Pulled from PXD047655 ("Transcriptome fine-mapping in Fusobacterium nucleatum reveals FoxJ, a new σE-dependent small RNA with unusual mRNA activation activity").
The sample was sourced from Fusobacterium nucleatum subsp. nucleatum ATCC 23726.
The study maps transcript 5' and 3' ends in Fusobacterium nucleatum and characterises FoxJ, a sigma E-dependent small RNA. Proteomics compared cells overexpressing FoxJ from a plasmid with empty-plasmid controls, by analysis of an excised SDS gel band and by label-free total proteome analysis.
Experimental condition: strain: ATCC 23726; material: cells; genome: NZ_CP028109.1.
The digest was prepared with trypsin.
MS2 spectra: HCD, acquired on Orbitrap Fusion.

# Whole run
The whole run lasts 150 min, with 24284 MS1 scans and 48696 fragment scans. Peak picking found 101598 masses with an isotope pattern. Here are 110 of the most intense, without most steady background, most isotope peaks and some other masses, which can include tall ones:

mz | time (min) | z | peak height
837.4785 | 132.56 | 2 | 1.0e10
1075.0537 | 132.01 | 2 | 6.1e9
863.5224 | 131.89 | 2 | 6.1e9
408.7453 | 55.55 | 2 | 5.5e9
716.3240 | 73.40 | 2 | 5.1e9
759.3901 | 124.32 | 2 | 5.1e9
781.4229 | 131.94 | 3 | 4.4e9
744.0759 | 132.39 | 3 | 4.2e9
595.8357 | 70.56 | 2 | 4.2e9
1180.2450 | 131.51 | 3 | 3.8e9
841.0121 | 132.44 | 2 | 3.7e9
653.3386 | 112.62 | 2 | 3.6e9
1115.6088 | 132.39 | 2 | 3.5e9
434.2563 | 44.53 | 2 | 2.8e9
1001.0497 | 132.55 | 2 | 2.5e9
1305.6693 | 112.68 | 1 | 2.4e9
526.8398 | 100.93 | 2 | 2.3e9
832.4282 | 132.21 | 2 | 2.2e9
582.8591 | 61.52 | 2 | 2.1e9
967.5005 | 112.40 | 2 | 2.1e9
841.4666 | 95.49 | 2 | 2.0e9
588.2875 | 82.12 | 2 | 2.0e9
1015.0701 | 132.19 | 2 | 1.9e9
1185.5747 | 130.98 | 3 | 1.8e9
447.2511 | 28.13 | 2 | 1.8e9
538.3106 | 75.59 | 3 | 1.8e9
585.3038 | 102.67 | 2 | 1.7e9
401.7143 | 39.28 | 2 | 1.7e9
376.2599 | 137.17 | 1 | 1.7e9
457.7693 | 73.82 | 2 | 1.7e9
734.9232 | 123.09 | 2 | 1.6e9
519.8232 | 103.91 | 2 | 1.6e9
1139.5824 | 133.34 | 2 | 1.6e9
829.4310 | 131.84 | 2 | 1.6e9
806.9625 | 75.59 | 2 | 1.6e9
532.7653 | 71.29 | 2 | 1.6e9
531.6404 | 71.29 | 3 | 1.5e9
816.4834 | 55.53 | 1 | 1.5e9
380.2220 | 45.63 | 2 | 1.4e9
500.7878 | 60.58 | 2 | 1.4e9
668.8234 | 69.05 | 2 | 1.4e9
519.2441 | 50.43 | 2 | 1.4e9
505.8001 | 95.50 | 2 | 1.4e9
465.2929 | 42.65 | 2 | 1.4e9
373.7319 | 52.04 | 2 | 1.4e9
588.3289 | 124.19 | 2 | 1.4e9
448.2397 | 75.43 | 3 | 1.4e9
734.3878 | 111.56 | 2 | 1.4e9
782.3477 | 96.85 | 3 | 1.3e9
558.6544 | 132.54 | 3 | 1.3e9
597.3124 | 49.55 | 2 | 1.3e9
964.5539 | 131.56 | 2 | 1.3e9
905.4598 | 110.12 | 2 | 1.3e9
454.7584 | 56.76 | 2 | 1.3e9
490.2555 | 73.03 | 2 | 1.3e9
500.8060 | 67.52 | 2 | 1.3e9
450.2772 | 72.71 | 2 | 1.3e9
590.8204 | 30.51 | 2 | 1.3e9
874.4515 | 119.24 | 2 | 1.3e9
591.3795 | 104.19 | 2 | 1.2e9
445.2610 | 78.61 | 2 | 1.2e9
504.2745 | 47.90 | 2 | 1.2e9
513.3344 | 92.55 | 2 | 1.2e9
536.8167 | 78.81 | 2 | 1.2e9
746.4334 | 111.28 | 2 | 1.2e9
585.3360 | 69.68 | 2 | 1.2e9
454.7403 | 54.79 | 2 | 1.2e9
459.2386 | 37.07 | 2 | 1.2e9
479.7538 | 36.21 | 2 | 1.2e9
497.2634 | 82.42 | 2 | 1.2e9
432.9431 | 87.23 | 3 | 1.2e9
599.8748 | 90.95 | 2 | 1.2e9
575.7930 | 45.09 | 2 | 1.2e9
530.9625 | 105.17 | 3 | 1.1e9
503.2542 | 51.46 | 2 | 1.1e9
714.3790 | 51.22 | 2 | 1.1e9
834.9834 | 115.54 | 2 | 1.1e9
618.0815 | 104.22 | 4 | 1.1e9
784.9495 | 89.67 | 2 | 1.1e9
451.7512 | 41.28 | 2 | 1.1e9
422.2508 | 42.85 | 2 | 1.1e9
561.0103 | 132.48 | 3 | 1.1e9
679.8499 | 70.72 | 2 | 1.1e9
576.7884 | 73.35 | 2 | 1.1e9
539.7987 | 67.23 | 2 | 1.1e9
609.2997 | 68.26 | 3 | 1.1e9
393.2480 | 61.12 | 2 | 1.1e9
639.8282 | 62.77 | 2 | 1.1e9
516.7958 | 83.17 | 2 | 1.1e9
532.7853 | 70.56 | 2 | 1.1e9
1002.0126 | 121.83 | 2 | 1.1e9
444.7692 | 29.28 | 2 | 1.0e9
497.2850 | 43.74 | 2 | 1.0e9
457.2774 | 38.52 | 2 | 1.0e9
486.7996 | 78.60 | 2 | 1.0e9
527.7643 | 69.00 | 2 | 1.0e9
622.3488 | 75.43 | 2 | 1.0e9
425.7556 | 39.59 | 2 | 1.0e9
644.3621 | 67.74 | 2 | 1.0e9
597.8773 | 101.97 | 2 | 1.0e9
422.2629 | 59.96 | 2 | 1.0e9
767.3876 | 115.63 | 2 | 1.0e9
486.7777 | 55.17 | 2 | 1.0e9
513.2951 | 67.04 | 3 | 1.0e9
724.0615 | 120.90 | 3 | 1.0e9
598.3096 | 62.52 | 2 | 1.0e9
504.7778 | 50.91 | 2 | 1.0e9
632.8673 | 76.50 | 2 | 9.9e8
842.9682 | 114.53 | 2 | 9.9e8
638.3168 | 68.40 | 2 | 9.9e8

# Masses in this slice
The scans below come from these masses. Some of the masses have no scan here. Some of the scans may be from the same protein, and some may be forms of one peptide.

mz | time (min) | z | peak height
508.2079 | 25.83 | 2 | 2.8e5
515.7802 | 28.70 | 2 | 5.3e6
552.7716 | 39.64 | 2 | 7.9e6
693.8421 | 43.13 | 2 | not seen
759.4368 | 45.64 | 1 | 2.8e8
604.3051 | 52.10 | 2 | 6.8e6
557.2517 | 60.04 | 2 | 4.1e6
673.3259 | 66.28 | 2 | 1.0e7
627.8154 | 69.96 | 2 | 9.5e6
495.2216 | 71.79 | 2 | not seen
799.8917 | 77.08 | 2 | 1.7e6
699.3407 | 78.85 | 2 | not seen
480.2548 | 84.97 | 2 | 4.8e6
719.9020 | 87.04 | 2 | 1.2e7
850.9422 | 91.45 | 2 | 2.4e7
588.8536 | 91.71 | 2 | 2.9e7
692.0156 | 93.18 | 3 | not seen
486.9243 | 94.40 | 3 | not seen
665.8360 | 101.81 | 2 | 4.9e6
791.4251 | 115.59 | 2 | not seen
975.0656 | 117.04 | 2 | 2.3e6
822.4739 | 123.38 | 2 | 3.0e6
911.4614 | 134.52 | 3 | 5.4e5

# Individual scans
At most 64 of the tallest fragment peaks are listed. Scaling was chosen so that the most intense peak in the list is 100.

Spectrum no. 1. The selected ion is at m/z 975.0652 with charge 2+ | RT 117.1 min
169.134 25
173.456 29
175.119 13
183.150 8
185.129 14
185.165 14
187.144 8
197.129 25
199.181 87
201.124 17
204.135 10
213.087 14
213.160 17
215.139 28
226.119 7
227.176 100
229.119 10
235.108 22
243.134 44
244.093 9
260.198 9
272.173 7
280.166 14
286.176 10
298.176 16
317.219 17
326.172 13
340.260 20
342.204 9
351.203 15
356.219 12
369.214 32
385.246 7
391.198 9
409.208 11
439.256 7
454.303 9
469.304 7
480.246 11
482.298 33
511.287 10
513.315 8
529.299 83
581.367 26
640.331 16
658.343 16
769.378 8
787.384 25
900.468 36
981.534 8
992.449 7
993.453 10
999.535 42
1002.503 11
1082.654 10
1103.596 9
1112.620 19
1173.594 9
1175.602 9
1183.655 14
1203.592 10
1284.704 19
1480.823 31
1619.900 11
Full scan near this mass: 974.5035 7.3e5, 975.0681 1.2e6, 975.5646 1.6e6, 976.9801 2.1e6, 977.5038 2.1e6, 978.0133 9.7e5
Top hit: LIIEPVTAIVIEEPDLGK
Match probability: 99%
From: Toxin-antitoxin system, toxin component, RelE family (HMPREF0397_1933, D5RFE8)
Marked peaks: [(169.134, "PV-CO internal"), (185.129, "AI internal"), (185.165, "IV-CO internal"), (197.129, "PV internal"), (199.181, "a2"), (201.124, "VT internal"), (204.135, "y2"), (213.087, "PD internal"), (213.160, "IV internal"), (215.139, "IE-CO internal"), (227.176, "b2"), (229.119, "DL internal"), (243.134, "IE internal"), (280.166, "PVT-H2O internal"), (286.176, "TAI internal"), (298.176, "PVT internal"), (317.219, "y3"), (326.172, "EPV internal"), (340.260, "b3"), (342.204, "VIE internal"), (356.219, "IIE internal"), (369.214, "PVTA internal"), (385.246, "VTAI internal"), (439.256, "IEPV internal"), (469.304, "b4"), (482.298, "PVTAI internal"), (511.287, "y5-H2O"), (529.299, "y5"), (581.367, "PVTAIV internal"), (640.331, "y6-H2O"), (658.343, "y6"), (769.378, "y7-H2O"), (787.384, "y7"), (900.468, "y8"), (981.534, "y9-H2O"), (999.535, "y9"), (1112.620, "y10"), (1183.655, "y11"), (1284.704, "y12"), (1480.823, "y14")]

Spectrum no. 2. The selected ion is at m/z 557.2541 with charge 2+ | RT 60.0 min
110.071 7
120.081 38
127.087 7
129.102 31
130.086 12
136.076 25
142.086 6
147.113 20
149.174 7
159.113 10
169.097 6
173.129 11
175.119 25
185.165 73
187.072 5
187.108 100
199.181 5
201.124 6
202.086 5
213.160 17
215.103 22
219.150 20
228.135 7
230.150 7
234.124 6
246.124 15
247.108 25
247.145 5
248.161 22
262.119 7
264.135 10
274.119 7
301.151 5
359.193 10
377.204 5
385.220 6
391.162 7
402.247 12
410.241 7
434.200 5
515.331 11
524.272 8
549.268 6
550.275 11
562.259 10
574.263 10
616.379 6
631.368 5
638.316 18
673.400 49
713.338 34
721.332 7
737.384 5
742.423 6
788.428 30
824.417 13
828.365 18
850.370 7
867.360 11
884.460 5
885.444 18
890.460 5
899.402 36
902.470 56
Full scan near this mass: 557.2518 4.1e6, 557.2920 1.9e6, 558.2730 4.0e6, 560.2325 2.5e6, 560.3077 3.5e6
Top hit: DVADYNNFR
Match probability: 99%
From: Toxin-antitoxin system, toxin component, RelE family (HMPREF0397_1933, D5RFE8)
Marked peaks: [(120.081, "Imm-F"), (136.076, "Imm-Y"), (175.119, "y1"), (187.108, "a2"), (215.103, "b2"), (550.275, "y4"), (713.338, "y5"), (828.365, "y6"), (899.402, "y7")]

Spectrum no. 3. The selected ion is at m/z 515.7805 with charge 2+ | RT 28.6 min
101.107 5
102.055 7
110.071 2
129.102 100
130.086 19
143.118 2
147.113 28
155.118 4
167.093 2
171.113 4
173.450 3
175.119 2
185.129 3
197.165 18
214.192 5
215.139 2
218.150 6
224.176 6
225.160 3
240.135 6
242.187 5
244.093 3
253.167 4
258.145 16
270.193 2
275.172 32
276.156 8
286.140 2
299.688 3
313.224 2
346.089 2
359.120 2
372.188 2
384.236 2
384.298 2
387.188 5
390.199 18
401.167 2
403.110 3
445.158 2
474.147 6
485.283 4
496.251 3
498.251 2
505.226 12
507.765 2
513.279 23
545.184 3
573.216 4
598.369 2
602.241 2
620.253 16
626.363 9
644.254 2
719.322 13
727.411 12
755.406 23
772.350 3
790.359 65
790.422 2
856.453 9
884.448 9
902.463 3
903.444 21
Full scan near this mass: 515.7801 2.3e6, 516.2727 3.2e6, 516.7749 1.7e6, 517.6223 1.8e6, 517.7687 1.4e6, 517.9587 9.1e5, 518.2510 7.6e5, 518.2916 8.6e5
Top hit: IRNEIEEK
Match probability: 99%
From: Chromosomal replication initiator DnaA (HMPREF0397_1509, D5RE74)
Marked peaks: [(101.107, "Imm-K"), (102.055, "Imm-E"), (129.102, "y1-H2O"), (130.086, "y1-NH3"), (147.113, "y1"), (253.167, "b2-NH3"), (258.145, "y2-H2O"), (270.193, "b2"), (276.156, "y2"), (384.236, "b3"), (387.188, "y3-H2O"), (485.283, "a4"), (496.251, "b4-NH3"), (513.279, "b4"), (598.369, "a5"), (626.363, "b5"), (727.411, "a6"), (755.406, "b6"), (856.453, "a7"), (884.448, "b7")]
Likely also present: KIAVDDDGAK/2 at m/z 516.27, with y2 218.150, b2 242.187, y3 275.172, b3 313.224, y4 390.199, y5 505.226, y6 620.253, y7 719.322, y8 790.359, y9 903.444

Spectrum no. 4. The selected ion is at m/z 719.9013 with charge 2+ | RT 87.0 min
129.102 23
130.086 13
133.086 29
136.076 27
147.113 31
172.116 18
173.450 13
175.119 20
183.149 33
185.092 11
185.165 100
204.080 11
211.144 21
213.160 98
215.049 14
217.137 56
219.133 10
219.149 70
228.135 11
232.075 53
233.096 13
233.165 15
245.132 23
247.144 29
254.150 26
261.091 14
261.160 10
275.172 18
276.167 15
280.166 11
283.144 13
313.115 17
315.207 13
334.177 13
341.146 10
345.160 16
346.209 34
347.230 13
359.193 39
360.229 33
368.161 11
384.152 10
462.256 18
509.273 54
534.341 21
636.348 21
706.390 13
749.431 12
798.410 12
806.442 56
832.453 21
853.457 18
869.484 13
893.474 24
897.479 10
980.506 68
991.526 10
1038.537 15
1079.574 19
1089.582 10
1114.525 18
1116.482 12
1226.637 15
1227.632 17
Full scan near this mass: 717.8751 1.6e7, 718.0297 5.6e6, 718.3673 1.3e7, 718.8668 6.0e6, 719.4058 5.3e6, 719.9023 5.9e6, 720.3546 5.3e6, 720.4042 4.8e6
Top hit: LVFVSSPSIYAGAK
Match probability: 99%
From: NAD dependent epimerase/dehydratase family protein (HMPREF0397_1015, D5RCT0)
Marked peaks: [(129.102, "y1-H2O"), (130.086, "y1-NH3"), (136.076, "Imm-Y"), (147.113, "y1"), (185.165, "a2"), (213.160, "b2"), (275.172, "y3"), (334.177, "FVS internal"), (346.209, "y4"), (360.229, "b3"), (509.273, "y5"), (806.442, "y8"), (893.474, "y9"), (980.506, "y10"), (1079.574, "y11"), (1226.637, "y12"), (1227.632, "y12 13C")]

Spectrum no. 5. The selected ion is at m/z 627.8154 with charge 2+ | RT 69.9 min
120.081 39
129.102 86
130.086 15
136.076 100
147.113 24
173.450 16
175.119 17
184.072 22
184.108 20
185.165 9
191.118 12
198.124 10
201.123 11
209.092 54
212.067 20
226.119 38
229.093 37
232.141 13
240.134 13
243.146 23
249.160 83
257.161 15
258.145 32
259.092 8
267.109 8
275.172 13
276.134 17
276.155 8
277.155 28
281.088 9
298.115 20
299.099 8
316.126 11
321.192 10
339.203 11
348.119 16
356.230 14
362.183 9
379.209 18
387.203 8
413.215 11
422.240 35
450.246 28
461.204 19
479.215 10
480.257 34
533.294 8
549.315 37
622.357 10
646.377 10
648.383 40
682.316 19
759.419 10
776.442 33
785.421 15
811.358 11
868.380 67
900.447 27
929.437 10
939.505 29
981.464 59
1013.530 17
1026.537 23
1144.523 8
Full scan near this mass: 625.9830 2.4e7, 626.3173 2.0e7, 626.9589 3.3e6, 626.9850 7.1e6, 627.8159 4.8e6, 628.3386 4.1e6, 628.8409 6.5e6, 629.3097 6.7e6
Top hit: NNSYQVVAFGR
Match probability: 99%
From: NAD dependent epimerase/dehydratase family protein (HMPREF0397_1015, D5RCT0)
Marked peaks: [(120.081, "Imm-F"), (136.076, "Imm-Y"), (175.119, "y1"), (212.067, "b2-NH3"), (229.093, "b2"), (232.141, "y2"), (276.134, "AFG internal"), (298.115, "b3-H2O"), (299.099, "b3-NH3"), (316.126, "b3"), (362.183, "y3-NH3"), (379.209, "y3"), (450.246, "y4"), (549.315, "y5"), (648.383, "y6"), (759.419, "y7-NH3"), (776.442, "y7"), (939.505, "y8"), (1026.537, "y9")]
Likely also present: NKIDYSIFQK/2 at m/z 628.34, with y1 147.113, b2 243.146, y2 275.172, b3 356.230, y3 422.240, y5 622.357, y6 785.421, y7 900.447, y8 1013.530

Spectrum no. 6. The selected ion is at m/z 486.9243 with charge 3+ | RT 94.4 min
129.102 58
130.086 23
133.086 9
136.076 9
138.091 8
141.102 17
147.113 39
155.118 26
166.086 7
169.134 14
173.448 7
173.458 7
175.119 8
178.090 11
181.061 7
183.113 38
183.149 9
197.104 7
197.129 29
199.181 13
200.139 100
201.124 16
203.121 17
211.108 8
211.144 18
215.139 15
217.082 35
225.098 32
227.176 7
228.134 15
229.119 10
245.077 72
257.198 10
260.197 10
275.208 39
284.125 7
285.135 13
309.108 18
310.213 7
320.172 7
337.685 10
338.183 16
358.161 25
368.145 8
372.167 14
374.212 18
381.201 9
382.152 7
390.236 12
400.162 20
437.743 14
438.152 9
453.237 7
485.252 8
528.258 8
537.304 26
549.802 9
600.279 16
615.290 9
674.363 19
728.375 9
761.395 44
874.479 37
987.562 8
Top hit: NLDEILSHFDKK
Match probability: 99%
From: Chromosomal replication initiator DnaA (HMPREF0397_1509, D5RE74)
Marked peaks: [(129.102, "y1-H2O"), (130.086, "y1-NH3"), (147.113, "y1"), (200.139, "a2"), (211.108, "b2-NH3"), (228.134, "b2"), (257.198, "y2-H2O"), (275.208, "y2"), (320.172, "LSH-H2O internal"), (337.685, "y5++"), (338.183, "LSH internal"), (358.161, "LDE internal"), (372.167, "SHF internal"), (381.201, "y6++"), (390.236, "y3"), (400.162, "HFD internal"), (437.743, "y7++"), (485.252, "LSHF internal"), (528.258, "HFDK internal"), (537.304, "y4"), (549.802, "y9-H2O++"), (674.363, "y5"), (761.395, "y6"), (874.479, "y7"), (987.562, "y8")]

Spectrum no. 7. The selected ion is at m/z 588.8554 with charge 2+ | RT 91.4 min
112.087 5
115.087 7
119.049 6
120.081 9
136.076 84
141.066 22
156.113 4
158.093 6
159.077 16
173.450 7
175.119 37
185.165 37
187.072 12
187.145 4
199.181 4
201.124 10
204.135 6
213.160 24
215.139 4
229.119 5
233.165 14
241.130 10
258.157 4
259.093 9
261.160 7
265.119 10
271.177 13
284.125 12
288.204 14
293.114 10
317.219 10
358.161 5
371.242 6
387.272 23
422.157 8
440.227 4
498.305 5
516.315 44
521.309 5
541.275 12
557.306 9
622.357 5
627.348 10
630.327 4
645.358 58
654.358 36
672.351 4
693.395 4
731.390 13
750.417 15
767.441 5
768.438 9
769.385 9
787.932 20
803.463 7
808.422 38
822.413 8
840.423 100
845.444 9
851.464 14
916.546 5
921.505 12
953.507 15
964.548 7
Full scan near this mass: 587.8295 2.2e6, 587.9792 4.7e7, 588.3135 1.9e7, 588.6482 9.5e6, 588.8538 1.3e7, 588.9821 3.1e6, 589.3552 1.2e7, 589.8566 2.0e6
Top hit: VLLTGATGFLGK
Match probability: 90%
From: NAD dependent epimerase/dehydratase family protein (HMPREF0397_1015, D5RCT0)
Marked peaks: [(120.081, "Imm-F"), (185.165, "a2"), (204.135, "y2"), (213.160, "b2"), (317.219, "y3"), (521.309, "y5"), (622.357, "y6"), (693.395, "y7"), (750.417, "y8"), (851.464, "y9"), (964.548, "y10")]
Likely also present: ADLTRPADIYEEVIR/3 at m/z 587.65, with y1 175.119, b2 187.072, y2 288.204, y3 387.272, y4 516.315, b5 557.306, y5 645.358, b6 654.358, y6 808.422, b8 840.423, y7 921.505, b9 953.507

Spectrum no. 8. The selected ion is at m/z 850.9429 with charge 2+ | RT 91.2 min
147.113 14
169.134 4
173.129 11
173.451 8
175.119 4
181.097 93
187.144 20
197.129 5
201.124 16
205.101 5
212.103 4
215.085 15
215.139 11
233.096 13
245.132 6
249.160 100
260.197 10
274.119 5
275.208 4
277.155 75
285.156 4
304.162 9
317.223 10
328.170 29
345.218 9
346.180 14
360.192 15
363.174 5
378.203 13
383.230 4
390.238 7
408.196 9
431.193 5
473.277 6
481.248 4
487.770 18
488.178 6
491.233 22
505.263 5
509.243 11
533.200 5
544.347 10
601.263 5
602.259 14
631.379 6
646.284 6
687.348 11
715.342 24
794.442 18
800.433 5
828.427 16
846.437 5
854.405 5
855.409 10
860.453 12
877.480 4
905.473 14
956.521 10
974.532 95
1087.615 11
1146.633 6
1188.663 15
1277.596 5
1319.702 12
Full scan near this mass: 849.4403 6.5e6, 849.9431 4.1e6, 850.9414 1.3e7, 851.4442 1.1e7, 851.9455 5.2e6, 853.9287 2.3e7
Top hit: unknown

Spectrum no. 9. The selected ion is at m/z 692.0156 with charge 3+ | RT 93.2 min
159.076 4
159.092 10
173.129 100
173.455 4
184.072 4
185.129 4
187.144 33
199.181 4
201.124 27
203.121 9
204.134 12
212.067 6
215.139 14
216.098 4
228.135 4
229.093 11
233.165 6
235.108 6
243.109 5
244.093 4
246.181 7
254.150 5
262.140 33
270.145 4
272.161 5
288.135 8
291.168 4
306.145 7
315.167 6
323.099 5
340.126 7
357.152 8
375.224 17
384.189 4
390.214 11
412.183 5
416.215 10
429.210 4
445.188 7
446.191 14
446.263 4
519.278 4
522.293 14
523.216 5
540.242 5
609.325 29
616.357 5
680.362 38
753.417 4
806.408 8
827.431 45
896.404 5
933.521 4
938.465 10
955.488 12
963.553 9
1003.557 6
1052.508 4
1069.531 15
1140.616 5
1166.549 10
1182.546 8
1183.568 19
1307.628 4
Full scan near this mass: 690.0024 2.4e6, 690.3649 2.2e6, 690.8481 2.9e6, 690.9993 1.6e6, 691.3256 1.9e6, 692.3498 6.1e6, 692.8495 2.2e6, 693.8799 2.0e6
Top hit: ASQDC(cam)SAVIHAAALSTVWGK isolated at M+2
Match probability: 50%
From: NAD dependent epimerase/dehydratase family protein (HMPREF0397_1015, D5RCT0), if the peptide is right
Marked peaks: [(159.076, "b2"), (159.092, "Imm-W"), (204.134, "y2"), (390.214, "y3"), (827.431, "y16-NH3++"), (1003.557, "y10"), (1140.616, "y11")]

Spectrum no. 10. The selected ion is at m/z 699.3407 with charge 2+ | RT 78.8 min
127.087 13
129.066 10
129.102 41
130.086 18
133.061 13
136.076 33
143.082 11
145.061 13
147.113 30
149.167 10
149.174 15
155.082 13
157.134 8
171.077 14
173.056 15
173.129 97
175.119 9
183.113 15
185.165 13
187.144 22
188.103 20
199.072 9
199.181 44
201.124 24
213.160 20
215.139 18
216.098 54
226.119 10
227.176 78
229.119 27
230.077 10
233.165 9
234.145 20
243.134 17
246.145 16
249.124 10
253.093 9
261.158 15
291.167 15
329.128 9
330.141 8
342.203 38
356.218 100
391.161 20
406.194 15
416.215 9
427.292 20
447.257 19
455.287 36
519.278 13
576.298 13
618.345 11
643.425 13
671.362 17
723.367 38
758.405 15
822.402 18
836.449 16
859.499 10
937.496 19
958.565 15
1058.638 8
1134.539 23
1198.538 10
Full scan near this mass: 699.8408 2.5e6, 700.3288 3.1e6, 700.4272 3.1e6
Top hit: NTNMTIFENVSK
Match probability: 99%
From: Chromosomal replication initiator DnaA (HMPREF0397_1509, D5RE74)
Marked peaks: [(129.102, "y1-H2O"), (130.086, "y1-NH3"), (147.113, "y1"), (188.103, "a2"), (199.072, "b2-NH3"), (216.098, "b2"), (234.145, "y2"), (330.141, "b3"), (447.257, "y4"), (576.298, "y5"), (723.367, "y6"), (836.449, "y7"), (937.496, "y8")]

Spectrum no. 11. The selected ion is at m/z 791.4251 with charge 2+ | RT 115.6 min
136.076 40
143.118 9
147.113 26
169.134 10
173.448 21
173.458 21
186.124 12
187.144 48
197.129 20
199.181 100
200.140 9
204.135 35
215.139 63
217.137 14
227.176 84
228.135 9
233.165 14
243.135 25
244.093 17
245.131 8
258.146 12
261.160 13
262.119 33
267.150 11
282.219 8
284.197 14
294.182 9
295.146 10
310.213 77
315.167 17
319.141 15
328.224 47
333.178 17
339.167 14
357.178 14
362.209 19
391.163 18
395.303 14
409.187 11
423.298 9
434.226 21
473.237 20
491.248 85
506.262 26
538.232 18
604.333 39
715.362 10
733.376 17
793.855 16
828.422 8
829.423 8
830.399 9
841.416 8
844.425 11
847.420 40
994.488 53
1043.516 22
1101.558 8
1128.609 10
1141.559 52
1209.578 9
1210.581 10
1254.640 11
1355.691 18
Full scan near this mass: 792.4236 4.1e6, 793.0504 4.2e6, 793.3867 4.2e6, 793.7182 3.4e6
Top hit: ILTLFFNEIGTEGK
Match probability: 90%
From: NAD dependent epimerase/dehydratase family protein (HMPREF0397_1015, D5RCT0)
Marked peaks: [(147.113, "y1"), (186.124, "y2-H2O"), (187.144, "LT-CO internal"), (197.129, "LT-H2O internal"), (199.181, "a2"), (204.135, "y2"), (215.139, "LT internal"), (227.176, "b2"), (233.165, "LF-CO internal"), (243.135, "EI internal"), (244.093, "NE internal"), (261.160, "LF internal"), (262.119, "FN internal"), (267.150, "FF-CO internal"), (295.146, "FF internal"), (310.213, "b3-H2O"), (315.167, "y3-H2O"), (328.224, "b3"), (333.178, "y3"), (339.167, "NEI-H2O internal"), (357.178, "NEI internal"), (362.209, "TLF internal"), (391.163, "FNE internal"), (409.187, "FFN internal"), (423.298, "b4-H2O"), (434.226, "y4"), (473.237, "y5-H2O"), (491.248, "y5"), (538.232, "FFNE internal"), (604.333, "y6"), (715.362, "y7-H2O"), (733.376, "y7"), (830.399, "y8-NH3"), (847.420, "y8"), (994.488, "y9"), (1141.559, "y10"), (1254.640, "y11"), (1355.691, "y12")]

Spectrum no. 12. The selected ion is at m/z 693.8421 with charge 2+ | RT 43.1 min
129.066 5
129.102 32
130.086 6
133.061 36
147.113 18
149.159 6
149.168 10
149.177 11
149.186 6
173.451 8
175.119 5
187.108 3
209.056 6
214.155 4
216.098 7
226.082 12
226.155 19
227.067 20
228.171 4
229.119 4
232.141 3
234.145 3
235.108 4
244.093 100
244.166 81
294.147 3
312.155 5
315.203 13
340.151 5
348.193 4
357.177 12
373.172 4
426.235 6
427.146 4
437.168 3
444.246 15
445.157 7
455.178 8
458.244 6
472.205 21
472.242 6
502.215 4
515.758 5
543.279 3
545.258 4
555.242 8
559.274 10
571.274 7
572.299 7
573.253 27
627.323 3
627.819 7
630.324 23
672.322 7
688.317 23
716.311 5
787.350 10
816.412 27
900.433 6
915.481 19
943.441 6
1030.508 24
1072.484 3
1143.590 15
Top hit: DQLDVKEDEAPK
Match probability: 99%
From: NAD dependent epimerase/dehydratase family protein (HMPREF0397_1015, D5RCT0)
Marked peaks: [(129.102, "y1-H2O"), (130.086, "y1-NH3"), (147.113, "y1"), (216.098, "a2"), (226.082, "b2-H2O"), (226.155, "y2-H2O"), (227.067, "b2-NH3"), (228.171, "VK internal"), (229.119, "LD internal"), (244.093, "b2"), (244.166, "y2"), (315.203, "y3"), (340.151, "b3-NH3"), (357.177, "b3"), (373.172, "KED internal"), (426.235, "y4-H2O"), (444.246, "y4"), (445.157, "EDEA internal"), (455.178, "b4-NH3"), (458.244, "y8++"), (472.205, "b4"), (472.242, "DVKE internal"), (502.215, "KEDE internal"), (515.758, "y9++"), (543.279, "a5"), (559.274, "y5"), (571.274, "b5"), (572.299, "y10++"), (627.323, "y11-H2O++"), (627.819, "y11-NH3++"), (688.317, "y6"), (816.412, "y7"), (915.481, "y8"), (943.441, "b8"), (1030.508, "y9"), (1072.484, "b9"), (1143.590, "y10")]

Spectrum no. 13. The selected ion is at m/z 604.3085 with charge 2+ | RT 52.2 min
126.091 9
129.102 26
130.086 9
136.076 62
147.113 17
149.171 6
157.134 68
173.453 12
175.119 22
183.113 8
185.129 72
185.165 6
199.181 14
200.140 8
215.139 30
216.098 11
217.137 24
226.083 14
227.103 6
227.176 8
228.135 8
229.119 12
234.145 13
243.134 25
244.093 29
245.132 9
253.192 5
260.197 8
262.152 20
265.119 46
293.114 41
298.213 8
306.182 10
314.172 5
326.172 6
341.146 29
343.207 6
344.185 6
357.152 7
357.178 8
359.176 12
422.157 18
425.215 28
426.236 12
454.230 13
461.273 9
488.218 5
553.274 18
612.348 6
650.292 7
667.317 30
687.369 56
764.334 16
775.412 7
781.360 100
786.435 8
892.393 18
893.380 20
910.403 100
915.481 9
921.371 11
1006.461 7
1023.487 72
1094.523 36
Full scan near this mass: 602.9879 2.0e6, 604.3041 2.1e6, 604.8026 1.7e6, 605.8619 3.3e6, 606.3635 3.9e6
Top hit: LALENNQYSR
Match probability: 99%
From: NAD dependent epimerase/dehydratase family protein (HMPREF0397_1015, D5RCT0)
Marked peaks: [(136.076, "Imm-Y"), (157.134, "a2"), (175.119, "y1"), (185.129, "b2"), (215.139, "LE-CO internal"), (216.098, "EN-CO internal"), (226.083, "EN-H2O internal"), (243.134, "LE internal"), (244.093, "EN internal"), (262.152, "y2"), (298.213, "b3"), (314.172, "ALE internal"), (357.152, "NNQ internal"), (357.178, "LEN internal"), (425.215, "y3"), (553.274, "y4"), (650.292, "y5-NH3"), (667.317, "y5"), (764.334, "y6-NH3"), (781.360, "y6"), (892.393, "y7-H2O"), (893.380, "y7-NH3"), (910.403, "y7"), (1006.461, "y8-NH3"), (1023.487, "y8"), (1094.523, "y9")]
Likely also present: YEEVPENISK/2 at m/z 604.30, with y1 147.113, y2 234.145, b2 293.114, b3 422.157, y4 461.273, y6 687.369, y7 786.435, y8 915.481

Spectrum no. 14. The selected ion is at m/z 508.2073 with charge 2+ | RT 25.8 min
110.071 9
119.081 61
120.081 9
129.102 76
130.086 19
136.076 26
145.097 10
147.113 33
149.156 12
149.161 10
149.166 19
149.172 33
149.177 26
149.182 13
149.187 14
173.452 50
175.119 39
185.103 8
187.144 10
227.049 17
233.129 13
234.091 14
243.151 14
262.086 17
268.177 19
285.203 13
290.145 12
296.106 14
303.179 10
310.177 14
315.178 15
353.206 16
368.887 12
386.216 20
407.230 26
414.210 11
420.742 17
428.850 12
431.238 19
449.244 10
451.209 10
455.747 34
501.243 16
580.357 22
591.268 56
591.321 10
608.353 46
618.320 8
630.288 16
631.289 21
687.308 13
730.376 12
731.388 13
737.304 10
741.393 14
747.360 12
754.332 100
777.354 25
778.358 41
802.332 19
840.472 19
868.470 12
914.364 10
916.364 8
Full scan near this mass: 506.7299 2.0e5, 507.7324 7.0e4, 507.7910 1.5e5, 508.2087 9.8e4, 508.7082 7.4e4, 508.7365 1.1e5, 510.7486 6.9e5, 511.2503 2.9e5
Top hit: TC(cam)YC(cam)QQR
Match probability: 99%
From: Toxin-antitoxin system, toxin component, RelE family (HMPREF0397_1933, D5RFE8)
Marked peaks: [(136.076, "Imm-Y"), (175.119, "y1"), (234.091, "a2"), (262.086, "b2"), (303.179, "y2"), (414.210, "y3-NH3"), (431.238, "y3"), (591.268, "y4"), (737.304, "y5-NH3"), (754.332, "y5"), (914.364, "y6")]

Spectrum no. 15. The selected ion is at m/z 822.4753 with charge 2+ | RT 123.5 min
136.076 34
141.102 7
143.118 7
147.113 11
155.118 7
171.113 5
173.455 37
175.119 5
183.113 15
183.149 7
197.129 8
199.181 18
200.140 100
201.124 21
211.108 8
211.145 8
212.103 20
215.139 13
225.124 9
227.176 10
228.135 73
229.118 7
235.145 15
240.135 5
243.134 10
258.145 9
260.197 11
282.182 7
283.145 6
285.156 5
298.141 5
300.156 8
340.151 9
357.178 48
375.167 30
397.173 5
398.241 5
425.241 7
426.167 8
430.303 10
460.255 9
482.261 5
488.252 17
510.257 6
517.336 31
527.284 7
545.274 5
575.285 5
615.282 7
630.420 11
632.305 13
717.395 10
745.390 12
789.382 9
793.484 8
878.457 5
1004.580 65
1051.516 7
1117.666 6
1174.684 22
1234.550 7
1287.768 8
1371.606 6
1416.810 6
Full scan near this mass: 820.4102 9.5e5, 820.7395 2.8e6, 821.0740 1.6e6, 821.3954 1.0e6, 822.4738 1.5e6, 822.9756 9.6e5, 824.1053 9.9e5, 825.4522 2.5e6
Top hit: NIEIGLPNYISGILK
Match probability: 99%
From: Chromosomal replication initiator DnaA (HMPREF0397_1509, D5RE74)
Marked peaks: [(136.076, "Imm-Y"), (143.118, "IG-CO internal"), (147.113, "y1"), (171.113, "IG internal"), (183.113, "IS-H2O internal"), (183.149, "LP-CO internal"), (199.181, "IL-CO internal"), (200.140, "a2"), (201.124, "IS internal"), (211.108, "b2-NH3"), (211.145, "LP internal"), (212.103, "PN internal"), (215.139, "IE-CO internal"), (225.124, "IE-H2O internal"), (227.176, "IL internal"), (228.135, "b2"), (240.135, "ISG-H2O internal"), (243.134, "IE internal"), (258.145, "ISG internal"), (260.197, "y2"), (300.156, "EIG internal"), (340.151, "b3-NH3"), (357.178, "b3"), (375.167, "PNY internal"), (430.303, "y4"), (488.252, "LPNY internal"), (510.257, "b5-NH3"), (517.336, "y5"), (527.284, "b5"), (575.285, "PNYIS internal"), (630.420, "y6"), (632.305, "PNYISG internal"), (793.484, "y7"), (1004.580, "y9"), (1117.666, "y10"), (1174.684, "y11"), (1287.768, "y12"), (1416.810, "y13")]

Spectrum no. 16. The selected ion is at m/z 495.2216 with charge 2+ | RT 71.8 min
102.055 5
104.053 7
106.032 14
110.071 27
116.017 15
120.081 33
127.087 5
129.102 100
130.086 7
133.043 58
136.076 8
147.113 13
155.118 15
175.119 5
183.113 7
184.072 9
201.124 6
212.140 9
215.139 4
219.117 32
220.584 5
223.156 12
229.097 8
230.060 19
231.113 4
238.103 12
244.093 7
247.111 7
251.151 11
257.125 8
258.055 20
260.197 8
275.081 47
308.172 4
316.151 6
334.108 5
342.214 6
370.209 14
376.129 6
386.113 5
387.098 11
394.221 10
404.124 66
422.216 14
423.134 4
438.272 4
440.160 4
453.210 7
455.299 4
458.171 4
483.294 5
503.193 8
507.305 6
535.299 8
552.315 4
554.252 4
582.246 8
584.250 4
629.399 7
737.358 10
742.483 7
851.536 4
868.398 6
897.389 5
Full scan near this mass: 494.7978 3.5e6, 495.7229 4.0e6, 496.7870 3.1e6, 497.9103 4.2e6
Top hit: no confident match

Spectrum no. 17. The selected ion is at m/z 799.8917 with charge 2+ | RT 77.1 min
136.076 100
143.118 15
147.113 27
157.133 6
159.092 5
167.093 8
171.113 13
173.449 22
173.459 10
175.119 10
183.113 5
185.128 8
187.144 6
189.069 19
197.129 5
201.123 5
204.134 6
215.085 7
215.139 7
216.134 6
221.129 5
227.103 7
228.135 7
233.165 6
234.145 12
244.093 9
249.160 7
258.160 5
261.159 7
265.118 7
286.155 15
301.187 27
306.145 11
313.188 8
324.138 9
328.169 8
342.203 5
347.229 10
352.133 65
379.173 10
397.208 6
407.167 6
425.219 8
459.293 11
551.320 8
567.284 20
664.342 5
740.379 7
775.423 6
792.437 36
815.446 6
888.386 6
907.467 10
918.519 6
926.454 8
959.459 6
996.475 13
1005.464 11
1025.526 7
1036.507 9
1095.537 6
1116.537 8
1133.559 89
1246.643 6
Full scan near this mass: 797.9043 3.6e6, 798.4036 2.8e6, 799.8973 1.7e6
Top hit: MGYLPEDFRENVK isolated at M+1
Match probability: 99%
From: Uncharacterized protein (HMPREF0397_0309, D5RAS4)
Marked peaks: [(136.076, "Imm-Y"), (147.113, "y1"), (189.069, "b2"), (227.103, "PE internal"), (244.093, "EN internal"), (324.138, "a3"), (352.133, "b3"), (567.284, "y9++"), (792.437, "y6"), (907.467, "y7"), (1036.507, "y8"), (1116.537, "y9-NH3"), (1133.559, "y9"), (1246.643, "y10")]

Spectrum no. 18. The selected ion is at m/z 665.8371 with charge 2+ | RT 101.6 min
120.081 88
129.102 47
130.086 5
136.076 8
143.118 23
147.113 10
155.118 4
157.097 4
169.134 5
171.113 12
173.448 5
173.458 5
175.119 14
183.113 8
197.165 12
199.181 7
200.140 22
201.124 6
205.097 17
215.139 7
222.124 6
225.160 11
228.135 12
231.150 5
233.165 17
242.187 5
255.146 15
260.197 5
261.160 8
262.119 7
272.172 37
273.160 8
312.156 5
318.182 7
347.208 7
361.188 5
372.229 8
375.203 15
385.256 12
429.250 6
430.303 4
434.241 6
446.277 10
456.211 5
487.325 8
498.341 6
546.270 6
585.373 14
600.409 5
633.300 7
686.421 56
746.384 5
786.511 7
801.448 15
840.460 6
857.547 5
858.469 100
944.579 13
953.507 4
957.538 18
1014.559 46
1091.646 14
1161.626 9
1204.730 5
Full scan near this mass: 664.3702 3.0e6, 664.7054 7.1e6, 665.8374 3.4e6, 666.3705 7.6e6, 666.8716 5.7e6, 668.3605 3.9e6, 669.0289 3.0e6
Against scan 6, the neutral mass is about 128.09 Da lighter. Shared peaks include scan 6's b2 and y1. Moved by the same mass: that scan's y5 to 546.270 (y4 here), y6 to 633.300 (y5 here), y7 to 746.384 (y6 here).
Top hit: NLDEILSHFDK
Match probability: 99%
From: Chromosomal replication initiator DnaA (HMPREF0397_1509, D5RE74)
Marked peaks: [(120.081, "Imm-F"), (129.102, "y1-H2O"), (130.086, "y1-NH3"), (147.113, "y1"), (200.140, "a2"), (228.135, "b2"), (546.270, "y4"), (633.300, "y5"), (746.384, "y6")]
Likely also present: GLFGVGDTSIIPR/2 at m/z 666.37, with b2 171.113, y1 175.119, y2 272.172, b3 318.182, b4 375.203, y3 385.256, y4 498.341, y5 585.373, y6 686.421, y7 801.448, y8 858.469, y9 957.538, y10 1014.559, y11 1161.626

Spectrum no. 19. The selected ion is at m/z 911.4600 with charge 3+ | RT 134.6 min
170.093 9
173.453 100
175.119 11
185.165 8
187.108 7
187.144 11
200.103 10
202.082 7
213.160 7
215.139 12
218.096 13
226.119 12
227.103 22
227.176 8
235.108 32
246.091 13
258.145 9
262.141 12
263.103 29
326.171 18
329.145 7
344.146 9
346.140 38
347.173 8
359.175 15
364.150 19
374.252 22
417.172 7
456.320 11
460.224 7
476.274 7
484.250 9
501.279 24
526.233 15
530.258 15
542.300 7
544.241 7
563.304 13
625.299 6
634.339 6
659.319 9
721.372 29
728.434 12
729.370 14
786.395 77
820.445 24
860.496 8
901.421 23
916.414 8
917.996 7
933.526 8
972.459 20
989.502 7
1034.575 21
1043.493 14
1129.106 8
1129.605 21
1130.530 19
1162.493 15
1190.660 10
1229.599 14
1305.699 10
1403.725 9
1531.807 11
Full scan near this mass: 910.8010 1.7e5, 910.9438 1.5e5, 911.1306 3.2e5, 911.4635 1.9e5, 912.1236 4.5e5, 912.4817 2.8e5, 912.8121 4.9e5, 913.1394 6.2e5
Top hit: none found

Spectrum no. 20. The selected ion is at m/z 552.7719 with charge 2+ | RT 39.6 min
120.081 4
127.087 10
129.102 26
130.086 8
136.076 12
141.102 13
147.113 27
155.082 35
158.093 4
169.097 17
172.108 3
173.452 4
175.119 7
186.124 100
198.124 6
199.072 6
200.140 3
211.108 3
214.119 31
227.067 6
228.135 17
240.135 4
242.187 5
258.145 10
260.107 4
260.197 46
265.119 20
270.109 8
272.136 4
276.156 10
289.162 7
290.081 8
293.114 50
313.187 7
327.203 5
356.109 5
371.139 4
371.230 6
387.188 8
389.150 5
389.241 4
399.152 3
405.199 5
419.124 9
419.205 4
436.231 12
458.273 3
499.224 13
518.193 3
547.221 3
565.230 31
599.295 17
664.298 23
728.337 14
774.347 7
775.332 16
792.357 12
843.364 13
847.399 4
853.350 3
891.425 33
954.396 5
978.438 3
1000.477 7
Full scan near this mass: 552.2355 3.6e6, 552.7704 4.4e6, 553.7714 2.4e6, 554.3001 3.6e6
Top hit: NVVQVC(cam)EEK
Match probability: 99%
From: NAD dependent epimerase/dehydratase family protein (HMPREF0397_1015, D5RCT0)
Marked peaks: [(129.102, "y1-H2O"), (130.086, "y1-NH3"), (147.113, "y1"), (186.124, "a2"), (200.140, "VQ-CO internal"), (214.119, "b2"), (228.135, "VQ internal"), (258.145, "y2-H2O"), (260.107, "VC(cam) internal"), (276.156, "y2"), (290.081, "C(cam)E internal"), (313.187, "b3"), (327.203, "VVQ internal"), (371.139, "VC(cam)E-H2O internal"), (387.188, "y3-H2O"), (389.150, "VC(cam)E internal"), (405.199, "y3"), (419.124, "C(cam)EE internal"), (518.193, "VC(cam)EE internal"), (547.221, "y4-H2O"), (565.230, "y4"), (664.298, "y5"), (774.347, "y6-H2O"), (775.332, "y6-NH3"), (792.357, "y6"), (891.425, "y7")]

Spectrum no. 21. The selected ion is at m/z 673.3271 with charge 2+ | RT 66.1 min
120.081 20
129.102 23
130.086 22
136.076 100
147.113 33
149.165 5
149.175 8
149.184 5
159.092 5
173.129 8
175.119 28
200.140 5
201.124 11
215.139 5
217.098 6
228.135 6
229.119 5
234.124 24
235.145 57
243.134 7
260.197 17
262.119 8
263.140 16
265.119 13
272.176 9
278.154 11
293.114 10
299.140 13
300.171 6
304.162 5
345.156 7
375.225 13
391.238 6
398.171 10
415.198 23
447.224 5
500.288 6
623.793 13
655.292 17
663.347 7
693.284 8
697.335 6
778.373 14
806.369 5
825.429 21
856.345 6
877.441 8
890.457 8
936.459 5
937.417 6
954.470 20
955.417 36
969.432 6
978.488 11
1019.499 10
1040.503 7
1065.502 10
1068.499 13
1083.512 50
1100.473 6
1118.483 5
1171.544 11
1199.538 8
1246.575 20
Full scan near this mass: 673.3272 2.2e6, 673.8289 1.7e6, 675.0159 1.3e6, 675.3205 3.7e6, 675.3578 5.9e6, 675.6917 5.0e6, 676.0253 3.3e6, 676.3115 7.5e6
Top hit: VYEEYRDLMK
Match probability: 99%
From: Uncharacterized protein (HMPREF0397_0309, D5RAS4)
Marked peaks: [(129.102, "y1-H2O"), (130.086, "y1-NH3"), (136.076, "Imm-Y"), (147.113, "y1"), (201.124, "DL-CO internal"), (229.119, "DL internal"), (235.145, "a2"), (263.140, "b2"), (265.119, "YE-CO internal"), (278.154, "y2"), (293.114, "YE internal"), (391.238, "y3"), (623.793, "y9++"), (825.429, "y6"), (936.459, "y7-H2O"), (954.470, "y7"), (955.417, "b7"), (1040.503, "a8"), (1065.502, "y8-H2O"), (1068.499, "b8"), (1083.512, "y8"), (1171.544, "a9"), (1199.538, "b9"), (1246.575, "y9")]

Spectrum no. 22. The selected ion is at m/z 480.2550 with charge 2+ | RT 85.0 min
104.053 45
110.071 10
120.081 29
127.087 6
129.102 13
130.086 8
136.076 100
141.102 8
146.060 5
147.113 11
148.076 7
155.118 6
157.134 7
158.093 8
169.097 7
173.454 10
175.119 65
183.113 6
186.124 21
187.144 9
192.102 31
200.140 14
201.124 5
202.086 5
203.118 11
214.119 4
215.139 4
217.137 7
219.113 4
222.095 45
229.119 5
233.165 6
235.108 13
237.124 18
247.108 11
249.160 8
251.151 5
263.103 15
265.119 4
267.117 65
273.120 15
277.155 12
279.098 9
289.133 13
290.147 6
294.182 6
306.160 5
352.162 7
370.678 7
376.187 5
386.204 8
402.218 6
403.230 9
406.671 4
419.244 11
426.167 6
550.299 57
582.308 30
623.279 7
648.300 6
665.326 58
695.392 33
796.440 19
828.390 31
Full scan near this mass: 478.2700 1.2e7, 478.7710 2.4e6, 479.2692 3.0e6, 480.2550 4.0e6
Top hit: YTLYLMR
Match probability: 99%
From: NAD dependent epimerase/dehydratase family protein (HMPREF0397_1015, D5RCT0)
Marked peaks: [(104.053, "Imm-M"), (136.076, "Imm-Y"), (158.093, "y1-NH3"), (175.119, "y1"), (237.124, "a2"), (247.108, "b2-H2O"), (265.119, "b2"), (289.133, "y2-NH3"), (306.160, "y2"), (402.218, "y3-NH3"), (419.244, "y3"), (582.308, "y4"), (695.392, "y5"), (796.440, "y6")]

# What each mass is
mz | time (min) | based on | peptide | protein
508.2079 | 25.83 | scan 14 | TC(cam)YC(cam)QQR | Toxin-antitoxin system, toxin component, RelE family (D5RFE8)
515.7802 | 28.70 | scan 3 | IRNEIEEK | Chromosomal replication initiator DnaA (D5RE74)
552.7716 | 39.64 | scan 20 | NVVQVC(cam)EEK | NAD dependent epimerase/dehydratase family protein (D5RCT0)
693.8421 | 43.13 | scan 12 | DQLDVKEDEAPK | NAD dependent epimerase/dehydratase family protein (D5RCT0)
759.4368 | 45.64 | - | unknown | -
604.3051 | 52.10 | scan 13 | LALENNQYSR | NAD dependent epimerase/dehydratase family protein (D5RCT0)
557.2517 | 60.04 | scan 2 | DVADYNNFR | Toxin-antitoxin system, toxin component, RelE family (D5RFE8)
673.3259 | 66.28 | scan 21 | VYEEYRDLMK | Uncharacterized protein (D5RAS4)
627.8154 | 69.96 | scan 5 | NNSYQVVAFGR | NAD dependent epimerase/dehydratase family protein (D5RCT0)
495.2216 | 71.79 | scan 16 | unknown | -
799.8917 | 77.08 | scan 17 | MGYLPEDFRENVK isolated at M+1 | Uncharacterized protein (D5RAS4)
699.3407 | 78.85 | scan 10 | NTNMTIFENVSK | Chromosomal replication initiator DnaA (D5RE74)
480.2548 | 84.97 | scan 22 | YTLYLMR | NAD dependent epimerase/dehydratase family protein (D5RCT0)
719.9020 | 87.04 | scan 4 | LVFVSSPSIYAGAK | NAD dependent epimerase/dehydratase family protein (D5RCT0)
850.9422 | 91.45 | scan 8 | unknown | -
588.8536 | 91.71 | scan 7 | VLLTGATGFLGK | NAD dependent epimerase/dehydratase family protein (D5RCT0)
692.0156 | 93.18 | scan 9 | ASQDC(cam)SAVIHAAALSTVWGK isolated at M+2 (uncertain) | NAD dependent epimerase/dehydratase family protein (D5RCT0), if the peptide is right
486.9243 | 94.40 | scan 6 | NLDEILSHFDKK | Chromosomal replication initiator DnaA (D5RE74)
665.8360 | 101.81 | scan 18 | NLDEILSHFDK | Chromosomal replication initiator DnaA (D5RE74)
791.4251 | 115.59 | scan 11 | ILTLFFNEIGTEGK | NAD dependent epimerase/dehydratase family protein (D5RCT0)
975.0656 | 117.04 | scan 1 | LIIEPVTAIVIEEPDLGK | Toxin-antitoxin system, toxin component, RelE family (D5RFE8)
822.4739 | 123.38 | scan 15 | NIEIGLPNYISGILK | Chromosomal replication initiator DnaA (D5RE74)
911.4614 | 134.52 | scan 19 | unknown | -

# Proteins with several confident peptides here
- Scans 1, 2 and 14: 3 peptides of Toxin-antitoxin system, toxin component, RelE family (HMPREF0397_1933, D5RFE8). These scans cover residues 47-55, 79-96 and 106-112 of its 113 residues.
- Scans 3, 6, 10, 15 and 18: 5 peptides of Chromosomal replication initiator DnaA (HMPREF0397_1509, D5RE74). These scans cover residues 449-463, 475-486 and 562-581 of its 637 residues.
- Scans 4, 5, 7, 11, 12, 13, 20 and 22: 8 peptides of NAD dependent epimerase/dehydratase family protein (HMPREF0397_1015, D5RCT0). These scans cover residues 4-15, 23-33, 95-103, 107-132, 210-219, 235-248 and 282-288 of its 328 residues. Scan 9 may belong here too.
- Scans 17 and 21: 2 peptides of Uncharacterized protein (HMPREF0397_0309, D5RAS4). These scans cover residues 142-154 and 162-171 of its 212 residues.